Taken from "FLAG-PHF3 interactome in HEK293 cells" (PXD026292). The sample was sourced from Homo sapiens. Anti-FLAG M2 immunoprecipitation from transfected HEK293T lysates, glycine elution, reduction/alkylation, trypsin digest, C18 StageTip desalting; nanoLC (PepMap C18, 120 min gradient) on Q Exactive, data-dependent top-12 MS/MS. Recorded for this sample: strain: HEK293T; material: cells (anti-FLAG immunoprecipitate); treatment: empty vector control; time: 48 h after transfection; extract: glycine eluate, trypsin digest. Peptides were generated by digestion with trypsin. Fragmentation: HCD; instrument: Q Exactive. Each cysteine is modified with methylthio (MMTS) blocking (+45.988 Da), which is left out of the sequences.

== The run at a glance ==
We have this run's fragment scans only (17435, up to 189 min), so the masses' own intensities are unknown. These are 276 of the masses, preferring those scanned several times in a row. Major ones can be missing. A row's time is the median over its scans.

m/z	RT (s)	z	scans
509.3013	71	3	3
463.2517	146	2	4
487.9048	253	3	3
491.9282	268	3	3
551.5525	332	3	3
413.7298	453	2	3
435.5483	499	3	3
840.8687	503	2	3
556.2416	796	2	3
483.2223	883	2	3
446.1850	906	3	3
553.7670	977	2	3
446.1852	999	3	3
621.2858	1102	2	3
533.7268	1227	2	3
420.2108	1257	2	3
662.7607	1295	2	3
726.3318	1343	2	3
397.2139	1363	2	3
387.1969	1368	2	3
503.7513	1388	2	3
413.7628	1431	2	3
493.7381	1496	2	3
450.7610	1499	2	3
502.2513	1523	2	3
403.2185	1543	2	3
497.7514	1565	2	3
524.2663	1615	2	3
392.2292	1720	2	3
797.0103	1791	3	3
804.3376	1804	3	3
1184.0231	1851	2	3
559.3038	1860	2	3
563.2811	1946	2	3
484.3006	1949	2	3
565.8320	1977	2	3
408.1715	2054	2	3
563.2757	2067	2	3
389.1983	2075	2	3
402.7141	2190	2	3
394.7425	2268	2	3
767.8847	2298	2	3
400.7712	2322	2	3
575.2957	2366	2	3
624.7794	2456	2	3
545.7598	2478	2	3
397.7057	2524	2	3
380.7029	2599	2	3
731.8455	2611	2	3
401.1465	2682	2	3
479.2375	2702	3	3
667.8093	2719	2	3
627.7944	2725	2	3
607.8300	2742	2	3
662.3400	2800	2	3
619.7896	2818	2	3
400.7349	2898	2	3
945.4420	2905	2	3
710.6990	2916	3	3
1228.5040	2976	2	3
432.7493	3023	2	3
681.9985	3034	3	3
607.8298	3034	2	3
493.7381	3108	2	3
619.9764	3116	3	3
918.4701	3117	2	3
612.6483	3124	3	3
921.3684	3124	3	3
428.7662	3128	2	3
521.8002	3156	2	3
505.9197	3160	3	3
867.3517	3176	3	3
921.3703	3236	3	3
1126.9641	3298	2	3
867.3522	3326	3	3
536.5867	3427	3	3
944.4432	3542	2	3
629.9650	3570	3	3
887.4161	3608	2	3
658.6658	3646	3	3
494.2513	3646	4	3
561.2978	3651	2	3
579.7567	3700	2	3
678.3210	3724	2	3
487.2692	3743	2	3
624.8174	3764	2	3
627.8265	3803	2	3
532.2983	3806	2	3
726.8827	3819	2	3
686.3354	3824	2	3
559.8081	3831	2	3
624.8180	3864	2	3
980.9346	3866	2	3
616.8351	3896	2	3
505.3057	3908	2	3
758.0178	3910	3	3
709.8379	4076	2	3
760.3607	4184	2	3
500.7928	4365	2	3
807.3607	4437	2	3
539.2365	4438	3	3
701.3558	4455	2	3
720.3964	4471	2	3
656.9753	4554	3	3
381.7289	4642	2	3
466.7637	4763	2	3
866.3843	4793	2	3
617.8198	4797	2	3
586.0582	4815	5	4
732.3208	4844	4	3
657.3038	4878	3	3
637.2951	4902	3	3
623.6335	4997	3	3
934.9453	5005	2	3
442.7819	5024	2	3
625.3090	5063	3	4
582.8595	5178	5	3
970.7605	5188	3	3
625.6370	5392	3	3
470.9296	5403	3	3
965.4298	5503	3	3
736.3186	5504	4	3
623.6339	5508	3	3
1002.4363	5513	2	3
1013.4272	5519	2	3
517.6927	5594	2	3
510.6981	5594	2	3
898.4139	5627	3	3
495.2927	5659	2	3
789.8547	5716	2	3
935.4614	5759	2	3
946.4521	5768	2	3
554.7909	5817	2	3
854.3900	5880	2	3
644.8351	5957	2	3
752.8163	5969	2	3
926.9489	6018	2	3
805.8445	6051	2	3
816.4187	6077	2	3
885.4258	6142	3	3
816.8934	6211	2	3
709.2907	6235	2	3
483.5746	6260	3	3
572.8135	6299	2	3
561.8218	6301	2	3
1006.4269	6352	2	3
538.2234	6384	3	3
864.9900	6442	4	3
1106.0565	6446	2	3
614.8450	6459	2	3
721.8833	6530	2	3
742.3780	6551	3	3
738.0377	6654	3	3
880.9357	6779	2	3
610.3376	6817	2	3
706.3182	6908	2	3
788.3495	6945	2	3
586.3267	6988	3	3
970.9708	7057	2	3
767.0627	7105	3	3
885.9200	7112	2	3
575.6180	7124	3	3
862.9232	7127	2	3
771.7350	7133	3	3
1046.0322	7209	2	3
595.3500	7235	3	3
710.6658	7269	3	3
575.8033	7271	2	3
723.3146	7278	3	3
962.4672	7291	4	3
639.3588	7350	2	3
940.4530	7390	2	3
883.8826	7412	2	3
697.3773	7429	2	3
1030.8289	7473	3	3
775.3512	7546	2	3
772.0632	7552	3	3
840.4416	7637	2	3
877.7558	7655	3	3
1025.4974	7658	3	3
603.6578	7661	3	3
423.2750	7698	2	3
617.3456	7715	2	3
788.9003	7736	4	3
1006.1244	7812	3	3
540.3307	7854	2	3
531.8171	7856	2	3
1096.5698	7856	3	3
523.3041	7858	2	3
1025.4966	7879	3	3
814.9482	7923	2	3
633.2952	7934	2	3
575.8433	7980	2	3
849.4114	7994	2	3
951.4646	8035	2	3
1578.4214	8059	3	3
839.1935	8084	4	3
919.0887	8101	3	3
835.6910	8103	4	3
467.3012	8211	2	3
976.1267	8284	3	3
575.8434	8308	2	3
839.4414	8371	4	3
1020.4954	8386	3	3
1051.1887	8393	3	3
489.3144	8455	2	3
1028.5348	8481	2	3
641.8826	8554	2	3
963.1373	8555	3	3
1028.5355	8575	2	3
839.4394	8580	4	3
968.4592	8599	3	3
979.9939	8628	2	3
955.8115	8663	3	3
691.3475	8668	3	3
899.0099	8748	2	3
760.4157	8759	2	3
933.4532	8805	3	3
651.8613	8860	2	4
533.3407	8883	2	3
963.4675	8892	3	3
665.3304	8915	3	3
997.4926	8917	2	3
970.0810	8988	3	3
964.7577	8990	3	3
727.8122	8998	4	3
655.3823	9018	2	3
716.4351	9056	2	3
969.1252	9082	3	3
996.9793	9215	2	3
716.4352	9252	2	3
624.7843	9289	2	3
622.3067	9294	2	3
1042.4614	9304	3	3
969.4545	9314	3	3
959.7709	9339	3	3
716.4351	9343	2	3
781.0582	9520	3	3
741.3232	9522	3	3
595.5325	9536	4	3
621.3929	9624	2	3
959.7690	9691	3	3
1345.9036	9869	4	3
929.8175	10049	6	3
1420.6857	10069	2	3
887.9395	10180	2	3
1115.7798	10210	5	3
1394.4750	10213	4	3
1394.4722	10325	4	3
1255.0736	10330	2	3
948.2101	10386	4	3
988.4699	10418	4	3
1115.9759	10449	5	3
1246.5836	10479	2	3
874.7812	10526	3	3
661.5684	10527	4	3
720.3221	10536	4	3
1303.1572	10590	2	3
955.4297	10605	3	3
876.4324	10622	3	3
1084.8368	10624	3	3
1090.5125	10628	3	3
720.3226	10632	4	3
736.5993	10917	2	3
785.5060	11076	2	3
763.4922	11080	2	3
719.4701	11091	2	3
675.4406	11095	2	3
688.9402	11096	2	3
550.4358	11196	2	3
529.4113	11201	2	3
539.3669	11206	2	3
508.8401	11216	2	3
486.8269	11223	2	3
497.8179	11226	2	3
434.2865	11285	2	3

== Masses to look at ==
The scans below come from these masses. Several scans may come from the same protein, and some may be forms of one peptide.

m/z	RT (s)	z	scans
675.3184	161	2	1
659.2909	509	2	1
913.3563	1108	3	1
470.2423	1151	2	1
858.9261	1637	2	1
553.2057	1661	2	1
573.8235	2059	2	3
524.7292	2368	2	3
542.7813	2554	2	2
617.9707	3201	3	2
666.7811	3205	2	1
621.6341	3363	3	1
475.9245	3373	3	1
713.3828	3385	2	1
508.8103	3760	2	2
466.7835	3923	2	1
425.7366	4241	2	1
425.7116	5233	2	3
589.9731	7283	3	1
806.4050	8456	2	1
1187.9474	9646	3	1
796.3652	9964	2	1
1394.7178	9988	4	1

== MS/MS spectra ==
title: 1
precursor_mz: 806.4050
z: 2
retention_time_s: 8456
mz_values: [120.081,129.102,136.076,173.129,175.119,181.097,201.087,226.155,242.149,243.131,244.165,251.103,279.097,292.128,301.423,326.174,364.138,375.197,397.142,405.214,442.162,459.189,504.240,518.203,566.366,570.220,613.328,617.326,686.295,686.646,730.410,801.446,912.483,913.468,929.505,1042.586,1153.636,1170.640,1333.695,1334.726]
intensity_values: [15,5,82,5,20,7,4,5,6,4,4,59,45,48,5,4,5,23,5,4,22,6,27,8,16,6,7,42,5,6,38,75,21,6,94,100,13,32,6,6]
Proposed peptide: DYYQLQAILEAER
ID confidence: 0.99
Protein: Rho-associated protein kinase 1 (ROCK1, Q13464)
Interpreted peaks: 1042.586 y9; 929.505 y8; 136.076 imm(Y); 801.446 y7; 251.103 a2; 292.128 int YQ; 279.097 b2; 617.326 y5; 730.410 y6; 1170.640 y10; 504.240 y4; 375.197 y3; 442.162 b3; 912.483 y8-NH3; 175.119 y1; 570.220 b4; 242.149 int QL; 243.131 int LE; 405.214 int YQL; 201.087 int EA

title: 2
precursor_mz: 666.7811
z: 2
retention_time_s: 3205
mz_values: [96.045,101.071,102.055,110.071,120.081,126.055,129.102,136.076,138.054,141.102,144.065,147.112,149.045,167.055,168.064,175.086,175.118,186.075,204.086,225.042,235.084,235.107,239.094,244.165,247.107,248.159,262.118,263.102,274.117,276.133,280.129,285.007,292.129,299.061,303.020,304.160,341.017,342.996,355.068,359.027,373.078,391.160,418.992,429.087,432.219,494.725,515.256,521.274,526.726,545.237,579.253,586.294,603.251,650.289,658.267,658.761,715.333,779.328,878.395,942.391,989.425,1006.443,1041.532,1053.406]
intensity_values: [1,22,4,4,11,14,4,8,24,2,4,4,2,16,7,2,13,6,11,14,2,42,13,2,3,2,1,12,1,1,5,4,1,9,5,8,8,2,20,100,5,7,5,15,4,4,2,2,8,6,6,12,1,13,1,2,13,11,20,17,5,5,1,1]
Proposed peptide: DFQYEAM[Oxidation]QER
ID confidence: 0.99
Protein: Tuftelin-interacting protein 11 (TFIP11, Q9UBB9)
Interpreted peaks: 235.107 a2; 101.071 imm(Q); 878.395 y7-CH4SO; 942.391 y7; 715.333 y6-CH4SO; 650.289 y5; 175.118 y1; 263.102 b2; 586.294 y5-CH4SO; 779.328 y6; 120.081 imm(F); 526.726 y8-H2O++; 136.076 imm(Y); 304.160 y2; 391.160 b3; 579.253 y4; 102.055 imm(E); 432.219 y3; 515.256 y4-CH4SO; 658.267 precursor-NH3++

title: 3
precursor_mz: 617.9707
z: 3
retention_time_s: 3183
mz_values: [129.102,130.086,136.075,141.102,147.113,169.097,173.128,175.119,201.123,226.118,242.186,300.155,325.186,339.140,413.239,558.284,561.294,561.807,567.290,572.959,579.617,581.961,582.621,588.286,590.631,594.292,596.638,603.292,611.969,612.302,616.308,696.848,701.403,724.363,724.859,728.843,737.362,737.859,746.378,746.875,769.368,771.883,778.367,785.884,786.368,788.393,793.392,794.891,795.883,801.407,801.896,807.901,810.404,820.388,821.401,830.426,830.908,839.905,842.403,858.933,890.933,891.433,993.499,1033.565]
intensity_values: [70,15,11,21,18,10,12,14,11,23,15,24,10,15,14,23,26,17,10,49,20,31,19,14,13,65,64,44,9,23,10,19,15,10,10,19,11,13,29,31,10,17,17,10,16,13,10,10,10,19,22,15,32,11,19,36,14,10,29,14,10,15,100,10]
Proposed peptide: APQVYTIPPPKEQM[Oxidation]AK and a calcium ion in place of two protons (+37.947 Da), position not fixed by the fragments
ID confidence: 0.35
Interpreted peaks: 129.102 y1-H2O; 594.292 y15+++; 596.638 precursor-CH4SO+++; 810.404 y14-CH4SO++; 842.403 y14++; 141.102 a2; 728.843 y12++; 696.848 y12-CH4SO++; 147.113 y1; 130.086 y1-NH3; 891.433 y15++ isotope; 858.933 y15-CH4SO++; 201.123 y2-NH3; 136.075 imm(Y); 769.368 y13-H2O++; 169.097 b2; 890.933 y15++; 611.969 precursor-H2O+++

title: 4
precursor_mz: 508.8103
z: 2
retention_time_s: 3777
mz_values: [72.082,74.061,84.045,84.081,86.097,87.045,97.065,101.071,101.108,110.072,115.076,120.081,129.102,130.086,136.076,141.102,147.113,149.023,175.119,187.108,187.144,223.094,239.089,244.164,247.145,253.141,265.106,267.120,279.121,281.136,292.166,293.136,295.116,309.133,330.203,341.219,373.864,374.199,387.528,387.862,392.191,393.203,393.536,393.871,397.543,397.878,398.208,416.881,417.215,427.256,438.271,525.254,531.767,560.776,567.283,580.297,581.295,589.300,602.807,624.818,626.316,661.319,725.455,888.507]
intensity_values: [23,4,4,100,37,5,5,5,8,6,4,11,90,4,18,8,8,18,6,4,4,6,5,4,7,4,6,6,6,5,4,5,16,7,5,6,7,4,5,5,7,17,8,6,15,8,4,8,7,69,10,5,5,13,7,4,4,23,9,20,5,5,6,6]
Proposed peptide: KYGLKPPTL
ID confidence: 0.99
Protein: Mitochondrial import receptor subunit TOM70 (TOMM70, O94826)
Interpreted peaks: 84.081 imm(K-NH3); 427.256 y4; 86.097 imm(L/I); 136.076 imm(Y); 101.108 a1; 725.455 y7; 330.203 y3; 74.061 imm(T); 292.166 b2

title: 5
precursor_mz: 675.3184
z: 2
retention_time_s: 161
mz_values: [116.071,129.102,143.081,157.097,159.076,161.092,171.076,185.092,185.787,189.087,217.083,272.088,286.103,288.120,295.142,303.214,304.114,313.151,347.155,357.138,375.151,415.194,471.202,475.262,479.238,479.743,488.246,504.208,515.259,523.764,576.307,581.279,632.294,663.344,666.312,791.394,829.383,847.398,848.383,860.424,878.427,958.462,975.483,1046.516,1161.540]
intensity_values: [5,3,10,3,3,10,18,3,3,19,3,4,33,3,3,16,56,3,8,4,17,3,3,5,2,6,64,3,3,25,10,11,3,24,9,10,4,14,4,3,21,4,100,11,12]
Proposed peptide: STDAPSQSTGDRK
ID confidence: 0.99
Protein: Trinucleotide repeat-containing gene 6B protein (TNRC6B, Q9UPQ9)
Interpreted peaks: 975.483 y9; 488.246 y9++; 304.114 b3; 286.103 b3-H2O; 523.764 y10++; 663.344 y6; 878.427 y8; 189.087 b2; 171.076 b2-H2O; 375.151 b4; 303.214 y2; 1161.540 y11; 1046.516 y10; 581.279 y11++; 576.307 y5; 161.092 a2; 791.394 y7; 666.312 precursor-H2O++; 347.155 a4; 475.262 y4; 357.138 b4-H2O; 958.462 y9-NH3; 295.142 int PSQ-H2O; 157.097 int PS-CO; 288.120 int TDA; 860.424 y8-H2O; 159.076 int TG; 217.083 int TD; 129.102 y1-H2O; 313.151 int PSQ; 185.092 int PS; 479.238 y9-H2O++

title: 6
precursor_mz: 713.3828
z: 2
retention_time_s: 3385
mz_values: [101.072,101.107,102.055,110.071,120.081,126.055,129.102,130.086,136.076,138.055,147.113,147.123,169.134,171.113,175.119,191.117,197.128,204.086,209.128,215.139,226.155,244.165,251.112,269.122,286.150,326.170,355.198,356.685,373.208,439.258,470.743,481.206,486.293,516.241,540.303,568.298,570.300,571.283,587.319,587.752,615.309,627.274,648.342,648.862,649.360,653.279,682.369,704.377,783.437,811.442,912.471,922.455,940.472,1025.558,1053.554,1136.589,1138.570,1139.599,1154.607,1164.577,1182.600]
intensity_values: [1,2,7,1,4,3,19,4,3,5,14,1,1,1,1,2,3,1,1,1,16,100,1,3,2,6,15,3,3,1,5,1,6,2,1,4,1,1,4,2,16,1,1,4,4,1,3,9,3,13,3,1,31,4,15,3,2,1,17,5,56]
Proposed peptide: ERETVPVELEPK
ID confidence: 0.99
Protein: OTU domain-containing protein 4 (OTUD4, Q01804)
Interpreted peaks: 244.165 y2; 1182.600 b10; 940.472 b8; 129.102 y1-H2O; 1154.607 a10; 226.155 y2-H2O; 615.309 b5; 1053.554 b9; 355.198 y3-H2O; 147.113 y1; 704.377 precursor-H2O++; 102.055 a1; 326.170 int PVE; 486.293 y4; 470.743 b8++; 1025.558 a9; 649.360 y11++ isotope; 130.086 y1-NH3; 587.319 a5; 648.862 y11++; 568.298 int PVELE; 912.471 a8; 373.208 y3; 197.128 int VP; 269.122 b2-NH3; 356.685 b6++; 286.150 b2; 516.241 b4; 101.107 imm(K); 922.455 b8-H2O; 169.134 int VP-CO; 439.258 int PVEL

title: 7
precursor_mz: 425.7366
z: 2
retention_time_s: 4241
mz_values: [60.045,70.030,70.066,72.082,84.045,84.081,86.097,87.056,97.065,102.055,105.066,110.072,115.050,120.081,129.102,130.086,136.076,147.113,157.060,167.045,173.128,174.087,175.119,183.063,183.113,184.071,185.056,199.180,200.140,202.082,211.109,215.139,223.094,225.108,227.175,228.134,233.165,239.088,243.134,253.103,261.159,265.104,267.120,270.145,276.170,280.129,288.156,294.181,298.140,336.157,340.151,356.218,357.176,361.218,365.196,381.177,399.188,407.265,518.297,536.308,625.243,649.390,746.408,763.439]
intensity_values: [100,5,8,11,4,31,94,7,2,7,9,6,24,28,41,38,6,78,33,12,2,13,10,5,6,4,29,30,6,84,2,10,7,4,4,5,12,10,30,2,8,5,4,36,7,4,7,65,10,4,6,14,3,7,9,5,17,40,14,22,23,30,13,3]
Proposed peptide: SNLELFK
ID confidence: 0.99
Protein: U2 snRNP-associated SURP motif-containing protein (U2SURP, O15042)
Interpreted peaks: 60.045 a1; 86.097 imm(L/I); 202.082 b2; 147.113 y1; 294.181 y2; 129.102 y1-H2O; 407.265 y3; 130.086 y1-NH3; 84.081 imm(K-NH3); 243.134 int LE; 649.390 y5; 185.056 b2-NH3; 120.081 imm(F); 536.308 y4; 356.218 int LEL; 518.297 y4-H2O; 174.087 a2; 746.408 y6-NH3; 233.165 int LF-CO; 215.139 int LE-CO; 298.140 b3-NH3; 261.159 int LF; 102.055 imm(E); 87.056 imm(N); 276.170 y2-H2O; 200.140 int NL-CO; 228.134 int NL; 84.045 imm(E-H2O); 184.071 b2-H2O; 357.176 int NLE; 763.439 y6

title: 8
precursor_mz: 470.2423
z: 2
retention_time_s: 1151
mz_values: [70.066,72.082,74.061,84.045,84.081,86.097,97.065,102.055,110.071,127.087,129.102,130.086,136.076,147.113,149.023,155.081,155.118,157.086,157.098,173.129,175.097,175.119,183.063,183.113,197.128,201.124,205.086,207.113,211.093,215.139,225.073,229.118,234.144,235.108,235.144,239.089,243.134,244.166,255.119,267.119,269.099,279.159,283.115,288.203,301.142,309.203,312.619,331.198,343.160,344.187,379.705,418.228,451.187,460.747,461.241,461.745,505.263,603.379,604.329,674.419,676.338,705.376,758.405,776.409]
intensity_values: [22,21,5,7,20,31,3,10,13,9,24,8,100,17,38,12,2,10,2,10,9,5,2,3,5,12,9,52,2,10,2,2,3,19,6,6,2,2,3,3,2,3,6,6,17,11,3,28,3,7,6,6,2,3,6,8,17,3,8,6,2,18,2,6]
Proposed peptide: YATVSSPSK
ID confidence: 0.99
Protein: OTU domain-containing protein 4 (OTUD4, Q01804)
Interpreted peaks: 136.076 imm(Y); 207.113 a2; 331.198 y3; 129.102 y1-H2O; 70.066 imm(P); 72.082 imm(V); 84.081 imm(K-NH3); 235.108 b2; 705.376 y7; 147.113 y1; 505.263 y5; 201.124 int TV; 173.129 int TV-CO; 130.086 y1-NH3; 604.329 y6; 344.187 y7-H2O++; 418.228 y4; 461.241 precursor-H2O++; 776.409 y8; 379.705 y8-H2O++; 74.061 imm(T); 234.144 y2; 183.113 int TV-H2O; 758.405 y8-H2O

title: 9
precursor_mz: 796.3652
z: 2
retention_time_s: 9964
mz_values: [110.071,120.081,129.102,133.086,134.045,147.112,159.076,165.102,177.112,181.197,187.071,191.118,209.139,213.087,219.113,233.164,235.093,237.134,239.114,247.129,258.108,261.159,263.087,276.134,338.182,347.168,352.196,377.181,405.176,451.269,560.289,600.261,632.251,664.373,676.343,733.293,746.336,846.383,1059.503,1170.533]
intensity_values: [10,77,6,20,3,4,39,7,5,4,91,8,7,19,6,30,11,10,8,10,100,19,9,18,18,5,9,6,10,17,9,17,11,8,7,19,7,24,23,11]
Proposed peptide: DAAFQNVLTHVCLD
ID confidence: 0.99
Protein: Outer mitochondrial transmembrane helix translocase (ATAD1, Q8NBU5)
Interpreted peaks: 258.108 b3; 187.071 b2; 120.081 imm(F); 159.076 a2; 846.383 y7; 1059.503 y9; 733.293 y6; 276.134 int FQ; 338.182 int THV; 451.269 int VLTH; 235.093 int CL-CO; 1170.533 y10-NH3; 632.251 y5; 405.176 b4; 110.071 imm(H); 237.134 int HV; 247.129 y2; 352.196 int LTH; 263.087 int CL; 239.114 int TH; 191.118 int AF-CO; 746.336 b7; 209.139 int HV-CO; 219.113 int AF; 377.181 a4; 347.168 int AFQ; 134.045 y1

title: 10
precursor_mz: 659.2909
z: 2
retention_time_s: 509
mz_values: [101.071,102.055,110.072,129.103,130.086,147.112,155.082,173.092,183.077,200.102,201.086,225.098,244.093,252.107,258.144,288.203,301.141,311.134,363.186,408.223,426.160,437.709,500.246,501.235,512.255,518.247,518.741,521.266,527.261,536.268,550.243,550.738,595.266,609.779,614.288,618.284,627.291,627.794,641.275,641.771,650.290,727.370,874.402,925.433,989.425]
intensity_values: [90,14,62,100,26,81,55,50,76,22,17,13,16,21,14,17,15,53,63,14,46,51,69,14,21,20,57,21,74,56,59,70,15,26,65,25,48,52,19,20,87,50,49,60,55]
Proposed peptide: EAQDM[Oxidation]LNHSEK
ID confidence: 0.99
Protein: Rho-associated protein kinase 1 (ROCK1, Q13464)
Interpreted peaks: 129.103 y1-H2O; 101.071 imm(Q); 147.112 y1; 183.077 b2-H2O; 550.738 y9-NH3++; 500.246 y4; 614.288 y5; 363.186 y3; 110.072 imm(H); 925.433 y8-CH4SO; 550.243 y9-H2O++; 989.425 y8; 311.134 b3-H2O; 627.794 precursor-CH4SO++ isotope; 437.709 y7++; 727.370 y6; 173.092 a2; 874.402 y7; 627.291 precursor-CH4SO++; 426.160 b4-H2O; 130.086 y1-NH3; 200.102 int AQ; 252.107 int NH; 201.086 b2; 244.093 int QD; 102.055 a1; 258.144 y2-H2O; 225.098 int HS

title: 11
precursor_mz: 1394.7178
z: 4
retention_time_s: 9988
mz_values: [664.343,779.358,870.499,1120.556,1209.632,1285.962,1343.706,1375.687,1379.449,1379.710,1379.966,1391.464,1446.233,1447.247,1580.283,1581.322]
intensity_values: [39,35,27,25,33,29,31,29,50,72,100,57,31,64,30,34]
Proposed peptide: unknown

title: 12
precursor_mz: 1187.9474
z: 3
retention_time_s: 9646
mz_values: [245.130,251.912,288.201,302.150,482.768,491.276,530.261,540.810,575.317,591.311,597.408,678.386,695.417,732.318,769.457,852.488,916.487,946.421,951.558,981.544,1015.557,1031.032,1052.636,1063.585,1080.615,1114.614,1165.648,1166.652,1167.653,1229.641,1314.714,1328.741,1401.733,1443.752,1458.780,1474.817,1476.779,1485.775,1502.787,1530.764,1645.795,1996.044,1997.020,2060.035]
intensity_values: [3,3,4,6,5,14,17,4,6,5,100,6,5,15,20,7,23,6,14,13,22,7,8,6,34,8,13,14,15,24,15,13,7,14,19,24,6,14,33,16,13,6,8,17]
Proposed peptide: QLSRPLSQAVSFSTPFGLDSDVDVVM[Oxidation]GDPVLLR
ID confidence: 0.99
Protein: Calmodulin-regulated spectrin-associated protein 3 (CAMSAP3, Q9P1Y5)
Interpreted peaks: 597.408 y5; 1080.615 b10; 1502.787 b14; 1229.641 y11; 916.487 y8; 1015.557 y9; 769.457 y7; 2060.035 y19; 530.261 int PFGLD; 1530.764 y14; 1314.714 b12; 1167.653 b11; 1485.775 b14-NH3; 951.558 y9-CH4SO; 1166.652 y11-CH4SO isotope; 1443.752 y13; 491.276 b9++; 1165.648 y11-CH4SO; 1645.795 y15; 1328.741 y12; 981.544 b9; 1114.614 y10; 852.488 y8-CH4SO; 1401.733 b13; 1063.585 b10-NH3; 575.317 b11-H2O++; 302.150 int PFG; 678.386 b6-NH3; 695.417 b6; 482.768 b9-NH3++; 540.810 b10++; 288.201 y2; 245.130 int PF

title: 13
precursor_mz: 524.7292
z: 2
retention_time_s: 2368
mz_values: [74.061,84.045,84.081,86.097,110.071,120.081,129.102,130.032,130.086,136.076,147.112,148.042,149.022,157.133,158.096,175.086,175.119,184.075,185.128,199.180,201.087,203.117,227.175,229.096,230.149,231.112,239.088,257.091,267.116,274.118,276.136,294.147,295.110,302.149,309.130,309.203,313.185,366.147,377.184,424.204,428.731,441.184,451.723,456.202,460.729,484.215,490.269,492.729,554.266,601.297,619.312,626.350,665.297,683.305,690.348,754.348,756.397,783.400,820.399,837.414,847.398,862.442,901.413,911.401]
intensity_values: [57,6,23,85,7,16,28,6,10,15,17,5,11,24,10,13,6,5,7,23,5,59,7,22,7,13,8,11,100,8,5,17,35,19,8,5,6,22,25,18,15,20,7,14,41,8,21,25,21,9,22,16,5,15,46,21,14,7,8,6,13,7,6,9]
Proposed peptide: M[Oxidation]IMSFEM[Oxidation]K
ID confidence: 0.75
Other contenders: MIM[Oxidation]SFEM[Oxidation]K, 0.05; M[Oxidation]IM[Oxidation]SFEMK, 0.05
Protein: U2 snRNP-associated SURP motif-containing protein (U2SURP, O15042)
Interpreted peaks, assuming the first: 86.097 imm(L/I); 129.102 y1-H2O; 492.729 precursor-CH4SO++; 84.081 imm(K-NH3); 147.112 y1; 294.147 y2; 120.081 imm(F); 130.086 y1-NH3; 230.149 y2-CH4SO; 84.045 imm(E-H2O); 837.414 y7-CH4SO; 901.413 y7; 276.136 y2-H2O

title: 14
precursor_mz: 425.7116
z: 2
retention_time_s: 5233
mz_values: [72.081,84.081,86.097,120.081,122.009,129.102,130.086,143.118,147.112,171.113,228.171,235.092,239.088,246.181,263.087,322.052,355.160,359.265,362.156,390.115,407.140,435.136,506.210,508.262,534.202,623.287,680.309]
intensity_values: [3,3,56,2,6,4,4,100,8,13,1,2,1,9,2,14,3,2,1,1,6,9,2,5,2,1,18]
Proposed peptide: GLGDCLVK
ID confidence: 0.99
Protein: ADP/ATP translocase 2 (SLC25A5, P05141) (or a close relative)
Interpreted peaks: 143.118 a2; 86.097 imm(L/I); 680.309 y6; 322.052 int GDC; 171.113 b2; 435.136 int LGDC; 246.181 y2; 147.112 y1; 508.262 y4; 129.102 y1-H2O; 130.086 y1-NH3; 84.081 imm(K-NH3); 72.081 imm(V); 263.087 int CL; 359.265 y3; 235.092 int CL-CO; 228.171 y2-H2O; 623.287 y5; 362.156 int CLV

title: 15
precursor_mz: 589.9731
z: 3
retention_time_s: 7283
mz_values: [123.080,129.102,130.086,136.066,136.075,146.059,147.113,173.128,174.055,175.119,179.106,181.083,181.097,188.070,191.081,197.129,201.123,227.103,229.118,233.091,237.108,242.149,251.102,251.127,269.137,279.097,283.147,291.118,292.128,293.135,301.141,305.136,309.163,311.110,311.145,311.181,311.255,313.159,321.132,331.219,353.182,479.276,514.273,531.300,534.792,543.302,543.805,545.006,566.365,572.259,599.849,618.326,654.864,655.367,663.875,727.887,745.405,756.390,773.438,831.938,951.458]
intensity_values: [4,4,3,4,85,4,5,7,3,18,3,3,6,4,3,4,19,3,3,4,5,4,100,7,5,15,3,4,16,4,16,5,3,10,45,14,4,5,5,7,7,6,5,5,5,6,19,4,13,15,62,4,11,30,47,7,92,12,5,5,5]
Against scan 1, the neutral mass is about 156.10 Da heavier. The peaks in common include that scan's b2 and y1. Moved by the same mass: scan 1's y3 to 531.300 (y4 here).
Proposed peptide: DYYQLQAILEAERR
ID confidence: 0.99
Protein: Rho-associated protein kinase 1 (ROCK1, Q13464)
Interpreted peaks: 251.102 a2; 745.405 y12++; 136.075 imm(Y); 599.849 y10++; 663.875 y11++; 655.367 y11-NH3++; 175.119 y1; 292.128 int YQ; 279.097 b2; 756.390 y6-NH3; 654.864 y11-H2O++; 331.219 y2; 543.302 y9++; 479.276 y8++; 534.792 y9-NH3++; 514.273 y4-NH3; 531.300 y4; 242.149 int QL

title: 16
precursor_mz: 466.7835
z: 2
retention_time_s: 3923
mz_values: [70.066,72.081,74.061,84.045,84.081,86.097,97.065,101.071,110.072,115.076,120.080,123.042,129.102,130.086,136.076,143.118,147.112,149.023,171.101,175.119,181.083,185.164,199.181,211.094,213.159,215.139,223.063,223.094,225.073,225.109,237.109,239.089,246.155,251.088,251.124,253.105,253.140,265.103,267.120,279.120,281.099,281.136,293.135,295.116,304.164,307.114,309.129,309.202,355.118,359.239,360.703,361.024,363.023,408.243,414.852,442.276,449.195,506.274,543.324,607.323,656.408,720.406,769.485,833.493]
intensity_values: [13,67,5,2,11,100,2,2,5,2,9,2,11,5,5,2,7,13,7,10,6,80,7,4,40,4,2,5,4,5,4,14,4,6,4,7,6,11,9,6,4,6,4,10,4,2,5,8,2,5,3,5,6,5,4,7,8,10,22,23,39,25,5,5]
Proposed peptide: VLLTM[Oxidation]IAR
ID confidence: 0.99
Protein: Vesicle-trafficking protein SEC22b (SEC22B, O75396)
Interpreted peaks: 86.097 imm(L/I); 185.164 a2; 72.081 imm(V); 213.159 b2; 656.408 y6-CH4SO; 720.406 y6; 607.323 y5; 543.324 y5-CH4SO; 175.119 y1; 506.274 y4; 442.276 y4-CH4SO; 833.493 y7; 408.243 y7-H2O++; 359.239 y3; 74.061 imm(T); 304.164 y5++; 246.155 y2; 215.139 int LT; 360.703 y6++

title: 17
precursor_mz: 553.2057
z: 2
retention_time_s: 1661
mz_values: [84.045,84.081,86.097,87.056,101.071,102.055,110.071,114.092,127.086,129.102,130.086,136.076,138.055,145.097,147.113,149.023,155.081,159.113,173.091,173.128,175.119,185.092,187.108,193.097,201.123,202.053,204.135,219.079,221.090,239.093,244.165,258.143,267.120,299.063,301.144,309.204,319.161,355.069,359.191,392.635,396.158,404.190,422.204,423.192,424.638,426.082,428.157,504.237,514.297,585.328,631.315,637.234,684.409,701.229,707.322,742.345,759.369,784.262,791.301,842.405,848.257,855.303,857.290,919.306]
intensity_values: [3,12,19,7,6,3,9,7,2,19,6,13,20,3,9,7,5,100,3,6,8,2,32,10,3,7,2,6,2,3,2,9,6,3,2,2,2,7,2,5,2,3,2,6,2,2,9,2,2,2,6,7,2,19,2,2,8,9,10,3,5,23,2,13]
Proposed peptide: SVAM[Oxidation]CEM[Oxidation]EK
ID confidence: 0.99
Protein: Rho-associated protein kinase 1 (ROCK1, Q13464)
Interpreted peaks: 159.113 a2; 187.108 b2; 855.303 y7-CH4SO; 129.102 y1-H2O; 701.229 y5; 919.306 y7; 84.081 imm(K-NH3); 147.113 y1; 784.262 y6-CH4SO; 258.143 b3; 637.234 y5-CH4SO; 130.086 y1-NH3; 423.192 y3; 392.635 y6-CH4SO++; 848.257 y6; 102.055 imm(E); 84.045 imm(E-H2O); 424.638 y6++; 426.082 int M[Oxidation]CE; 359.191 y3-CH4SO

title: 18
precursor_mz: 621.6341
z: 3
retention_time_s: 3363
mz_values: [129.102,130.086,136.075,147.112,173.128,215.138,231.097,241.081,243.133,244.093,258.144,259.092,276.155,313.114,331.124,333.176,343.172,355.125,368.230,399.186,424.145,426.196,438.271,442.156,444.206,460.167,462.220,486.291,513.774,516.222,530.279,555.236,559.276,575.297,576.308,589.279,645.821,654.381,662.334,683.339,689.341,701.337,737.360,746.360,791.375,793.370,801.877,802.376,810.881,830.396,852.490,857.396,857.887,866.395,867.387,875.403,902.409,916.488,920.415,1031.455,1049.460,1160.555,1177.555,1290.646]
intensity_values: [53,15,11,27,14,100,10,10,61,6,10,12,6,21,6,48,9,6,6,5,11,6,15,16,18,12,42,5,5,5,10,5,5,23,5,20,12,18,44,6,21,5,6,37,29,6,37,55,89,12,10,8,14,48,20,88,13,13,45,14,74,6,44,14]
Proposed peptide: IEENSLKEEESIEGEK
ID confidence: 0.99
Protein: Chromodomain-helicase-DNA-binding protein 4 (CHD4, Q14839)
Interpreted peaks: 215.138 a2; 810.881 y14++; 875.403 y15++; 1049.460 y9; 243.133 b2; 802.376 y14-NH3++; 129.102 y1-H2O; 333.176 y3; 866.395 y15-H2O++; 920.415 y8; 1177.555 y10; 662.334 y6; 462.220 y4; 746.360 y13++; 801.877 y14-H2O++; 791.375 y7; 147.112 y1; 575.297 y5; 689.341 y12++; 313.114 int ENS-H2O; 589.279 y10++; 444.206 y4-H2O; 130.086 y1-NH3; 1031.455 y9-H2O; 1290.646 y11; 902.409 y8-H2O; 259.092 int EE; 460.167 int EENS; 645.821 y11++; 231.097 int EE-CO; 258.144 y2-H2O; 241.081 int EE-H2O; 331.124 int ENS; 244.093 int EN; 276.155 y2; 737.360 y13-H2O++; 555.236 b5-H2O; 701.337 b12++; 516.222 y9-H2O++

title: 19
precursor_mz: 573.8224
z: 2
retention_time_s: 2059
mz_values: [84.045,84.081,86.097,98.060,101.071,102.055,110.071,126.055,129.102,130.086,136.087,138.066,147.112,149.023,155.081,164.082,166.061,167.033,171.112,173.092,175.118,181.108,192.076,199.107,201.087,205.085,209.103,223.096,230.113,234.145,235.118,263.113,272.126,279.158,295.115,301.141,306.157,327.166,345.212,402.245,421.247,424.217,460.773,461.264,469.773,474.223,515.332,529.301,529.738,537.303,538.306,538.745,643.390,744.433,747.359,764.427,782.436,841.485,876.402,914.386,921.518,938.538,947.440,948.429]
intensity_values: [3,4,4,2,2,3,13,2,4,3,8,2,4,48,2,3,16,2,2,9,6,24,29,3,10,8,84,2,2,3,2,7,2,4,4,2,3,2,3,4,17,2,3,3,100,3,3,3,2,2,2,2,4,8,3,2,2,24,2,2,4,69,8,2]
Proposed peptide: AHPPTQILNR
ID confidence: 0.99
Protein: OTU domain-containing protein 4 (OTUD4, Q01804)
Interpreted peaks: 469.773 y8++; 209.103 b2; 938.538 y8; 841.485 y7; 181.108 a2; 421.247 y7++; 110.071 imm(H); 744.433 y6; 175.118 y1; 921.518 y8-NH3; 643.390 y5; 402.245 y3; 86.097 imm(L/I); 461.264 y8-NH3++; 515.332 y4; 306.157 b3; 84.045 imm(Q-NH3); 529.301 y9-H2O++; 460.773 y8-H2O++; 199.107 int PT; 171.112 int PT-CO; 235.118 int HP; 424.217 int PPTQ; 327.166 int PTQ; 101.071 imm(Q); 230.113 int TQ; 538.306 y9++; 537.303 int PPTQI

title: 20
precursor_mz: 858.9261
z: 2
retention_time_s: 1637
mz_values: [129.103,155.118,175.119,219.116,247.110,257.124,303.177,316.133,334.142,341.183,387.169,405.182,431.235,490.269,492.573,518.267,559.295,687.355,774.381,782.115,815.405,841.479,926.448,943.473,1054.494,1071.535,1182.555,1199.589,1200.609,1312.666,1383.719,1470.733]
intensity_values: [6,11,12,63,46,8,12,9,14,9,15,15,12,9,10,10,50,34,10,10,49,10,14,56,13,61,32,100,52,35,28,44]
Proposed peptide: M[Oxidation]VSALQQQQQQQQR
ID confidence: 0.99
Protein: Trinucleotide repeat-containing gene 6B protein (TNRC6B, Q9UPQ9)
Interpreted peaks: 1199.589 y9; 219.116 a2; 1071.535 y8; 943.473 y7; 559.295 y4; 815.405 y6; 247.110 b2; 1470.733 y12; 1312.666 y10; 687.355 y5; 1182.555 y9-NH3; 1383.719 y11; 405.182 b4; 387.169 b4-H2O; 334.142 b3; 926.448 y7-NH3; 1054.494 y8-NH3; 431.235 y3; 175.119 y1; 303.177 y2; 774.381 b7; 518.267 b5; 316.133 b3-H2O; 341.183 b4-CH4SO; 490.269 a5; 257.124 int QQ

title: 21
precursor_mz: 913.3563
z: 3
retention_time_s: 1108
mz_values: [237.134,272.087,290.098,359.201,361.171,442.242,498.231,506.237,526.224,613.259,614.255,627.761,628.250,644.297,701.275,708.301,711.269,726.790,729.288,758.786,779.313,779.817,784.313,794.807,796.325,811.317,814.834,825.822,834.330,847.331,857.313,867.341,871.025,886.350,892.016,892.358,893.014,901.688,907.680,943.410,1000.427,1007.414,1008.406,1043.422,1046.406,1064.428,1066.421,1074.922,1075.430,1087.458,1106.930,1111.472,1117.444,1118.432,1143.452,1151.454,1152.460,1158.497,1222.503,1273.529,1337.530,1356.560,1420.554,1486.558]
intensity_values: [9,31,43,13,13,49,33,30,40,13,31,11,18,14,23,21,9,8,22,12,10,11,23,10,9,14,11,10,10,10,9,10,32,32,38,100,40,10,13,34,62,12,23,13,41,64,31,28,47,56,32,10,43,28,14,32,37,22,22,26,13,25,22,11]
Proposed peptide: SSDVHSSGSSDAHM[Oxidation]DASGPSDSDM[Oxidation]PSR
ID confidence: 0.99
Protein: U2 snRNP-associated SURP motif-containing protein (U2SURP, O15042)
Interpreted peaks: 892.358 y8-H2O; 1064.428 y10; 442.242 y4-CH4SO; 1075.430 y22-CH4SO++ isotope; 1117.444 b12; 290.098 b3; 1046.406 b11; 526.224 b5; 1152.460 y11 isotope; 943.410 y9-CH4SO; 498.231 a5; 1151.454 y11; 1106.930 y22++; 272.087 b3-H2O; 506.237 y4; 1074.922 y22-CH4SO++; 1273.529 y13-CH4SO; 701.275 b14++; 1222.503 y12; 1158.497 y12-CH4SO; 708.301 y6; 811.317 y15++; 644.297 y6-CH4SO; 359.201 y3; 907.680 precursor-NH3+++; 1337.530 y13; 613.259 b6; 1007.414 y9; 758.786 b15++; 779.817 y15-CH4SO++ isotope; 627.761 b13++; 779.313 y15-CH4SO++; 857.313 b18-H2O++

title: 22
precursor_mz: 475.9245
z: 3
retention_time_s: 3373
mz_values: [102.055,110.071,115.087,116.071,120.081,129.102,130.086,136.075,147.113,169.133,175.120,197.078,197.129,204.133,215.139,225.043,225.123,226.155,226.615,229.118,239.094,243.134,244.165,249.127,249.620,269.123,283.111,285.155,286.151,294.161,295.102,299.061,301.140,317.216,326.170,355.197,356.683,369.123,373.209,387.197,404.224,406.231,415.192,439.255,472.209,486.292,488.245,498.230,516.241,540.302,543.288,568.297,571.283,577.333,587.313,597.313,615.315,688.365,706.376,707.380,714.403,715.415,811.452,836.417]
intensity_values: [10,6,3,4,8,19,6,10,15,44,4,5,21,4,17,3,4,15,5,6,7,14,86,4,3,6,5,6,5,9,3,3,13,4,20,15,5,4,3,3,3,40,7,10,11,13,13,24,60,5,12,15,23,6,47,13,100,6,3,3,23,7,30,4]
Same neutral mass as scan 6, at another charge and at about the same time. Shared peaks include that scan's b2, b4, b5, b6++, y1, y2, y3 and y4.
Proposed peptide: ERETVPVELEPK
ID confidence: 0.99
Protein: OTU domain-containing protein 4 (OTUD4, Q01804)
Interpreted peaks: 615.315 b5; 244.165 y2; 516.241 b4; 587.313 a5; 169.133 int VP-CO; 406.231 y7++; 811.452 y7; 498.230 b4-H2O; 714.403 y6; 197.129 int VP; 326.170 int PVE; 129.102 y1-H2O; 215.139 int EL-CO; 568.297 int PVELE; 226.155 y2-H2O; 355.197 y3-H2O; 147.113 y1; 243.134 int EL; 488.245 a4; 486.292 y4; 439.255 int PVEL; 102.055 a1; 415.192 b3; 130.086 y1-NH3; 269.123 b2-NH3; 229.118 int VE; 286.151 b2; 356.683 b6++; 225.123 int EL-H2O; 387.197 a3; 373.209 y3; 249.620 b4-H2O++

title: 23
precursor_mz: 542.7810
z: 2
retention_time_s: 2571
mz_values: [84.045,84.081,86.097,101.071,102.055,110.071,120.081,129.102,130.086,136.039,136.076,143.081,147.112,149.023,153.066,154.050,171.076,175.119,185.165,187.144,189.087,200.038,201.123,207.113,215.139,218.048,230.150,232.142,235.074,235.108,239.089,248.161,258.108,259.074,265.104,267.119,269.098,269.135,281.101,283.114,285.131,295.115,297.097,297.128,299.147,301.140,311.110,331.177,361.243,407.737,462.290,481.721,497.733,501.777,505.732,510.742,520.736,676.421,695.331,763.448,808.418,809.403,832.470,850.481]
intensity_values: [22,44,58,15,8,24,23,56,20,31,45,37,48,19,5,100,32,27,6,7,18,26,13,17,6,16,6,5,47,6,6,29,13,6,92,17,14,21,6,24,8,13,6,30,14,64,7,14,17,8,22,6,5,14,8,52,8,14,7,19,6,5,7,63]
Proposed peptide: SM[Oxidation]SSTLTLTK
ID confidence: 0.99
Interpreted peaks: 850.481 y8; 86.097 imm(L/I); 129.102 y1-H2O; 147.112 y1; 235.074 b2; 84.081 imm(K-NH3); 171.076 b2-CH4SO; 248.161 y2; 462.290 y4; 130.086 y1-NH3; 763.448 y7; 361.243 y3; 676.421 y6; 258.108 b3-CH4SO; 832.470 y8-H2O; 230.150 y2-H2O

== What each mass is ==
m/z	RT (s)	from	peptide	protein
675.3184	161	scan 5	STDAPSQSTGDRK	TNRC6B
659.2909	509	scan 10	EAQDM[Oxidation]LNHSEK	ROCK1
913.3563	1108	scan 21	SSDVHSSGSSDAHM[Oxidation]DASGPSDSDM[Oxidation]PSR	U2SURP
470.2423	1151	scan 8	YATVSSPSK	OTUD4
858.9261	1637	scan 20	M[Oxidation]VSALQQQQQQQQR	TNRC6B
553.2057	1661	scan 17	SVAM[Oxidation]CEM[Oxidation]EK	ROCK1
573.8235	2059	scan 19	AHPPTQILNR	OTUD4
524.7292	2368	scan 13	M[Oxidation]IMSFEM[Oxidation]K (site uncertain)	U2SURP
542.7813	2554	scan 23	SM[Oxidation]SSTLTLTK	-
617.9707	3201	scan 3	APQVYTIPPPKEQM[Oxidation]AK plus a calcium ion in place of two protons (+37.947 Da), site not determined (only a guess)	-
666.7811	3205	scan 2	DFQYEAM[Oxidation]QER	TFIP11
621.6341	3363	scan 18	IEENSLKEEESIEGEK	CHD4
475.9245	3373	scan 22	ERETVPVELEPK	OTUD4
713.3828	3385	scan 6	ERETVPVELEPK	OTUD4
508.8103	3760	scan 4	KYGLKPPTL	TOMM70
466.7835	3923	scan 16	VLLTM[Oxidation]IAR	SEC22B
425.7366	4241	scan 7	SNLELFK	U2SURP
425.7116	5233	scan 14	GLGDCLVK	SLC25A5 (or a close relative)
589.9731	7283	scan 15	DYYQLQAILEAERR	ROCK1
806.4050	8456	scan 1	DYYQLQAILEAER	ROCK1
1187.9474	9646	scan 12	QLSRPLSQAVSFSTPFGLDSDVDVVM[Oxidation]GDPVLLR	CAMSAP3
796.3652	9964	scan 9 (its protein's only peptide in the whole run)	DAAFQNVLTHVCLD	ATAD1 (rests on one peptide)
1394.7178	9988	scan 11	unknown	-

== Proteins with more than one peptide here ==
- Scans 1, 10, 15 and 17: 4 peptides of Rho-associated protein kinase 1 (ROCK1, Q13464). These scans cover residues 602-615, 654-664 and 710-718 of its 1354 residues.
- Scans 5 and 20: 2 peptides of Trinucleotide repeat-containing gene 6B protein (TNRC6B, Q9UPQ9). These scans cover residues 406-418 and 1316-1329 of its 1833 residues.
- Scans 6, 8, 19 and 22: 3 peptides of OTU domain-containing protein 4 (OTUD4, Q01804). These scans cover residues 541-549 and 961-982 of its 1114 residues.
- Scans 7, 13 and 21: 3 peptides of U2 snRNP-associated SURP motif-containing protein (U2SURP, O15042). These scans cover residues 18-44, 202-208 and 342-349 of its 1029 residues.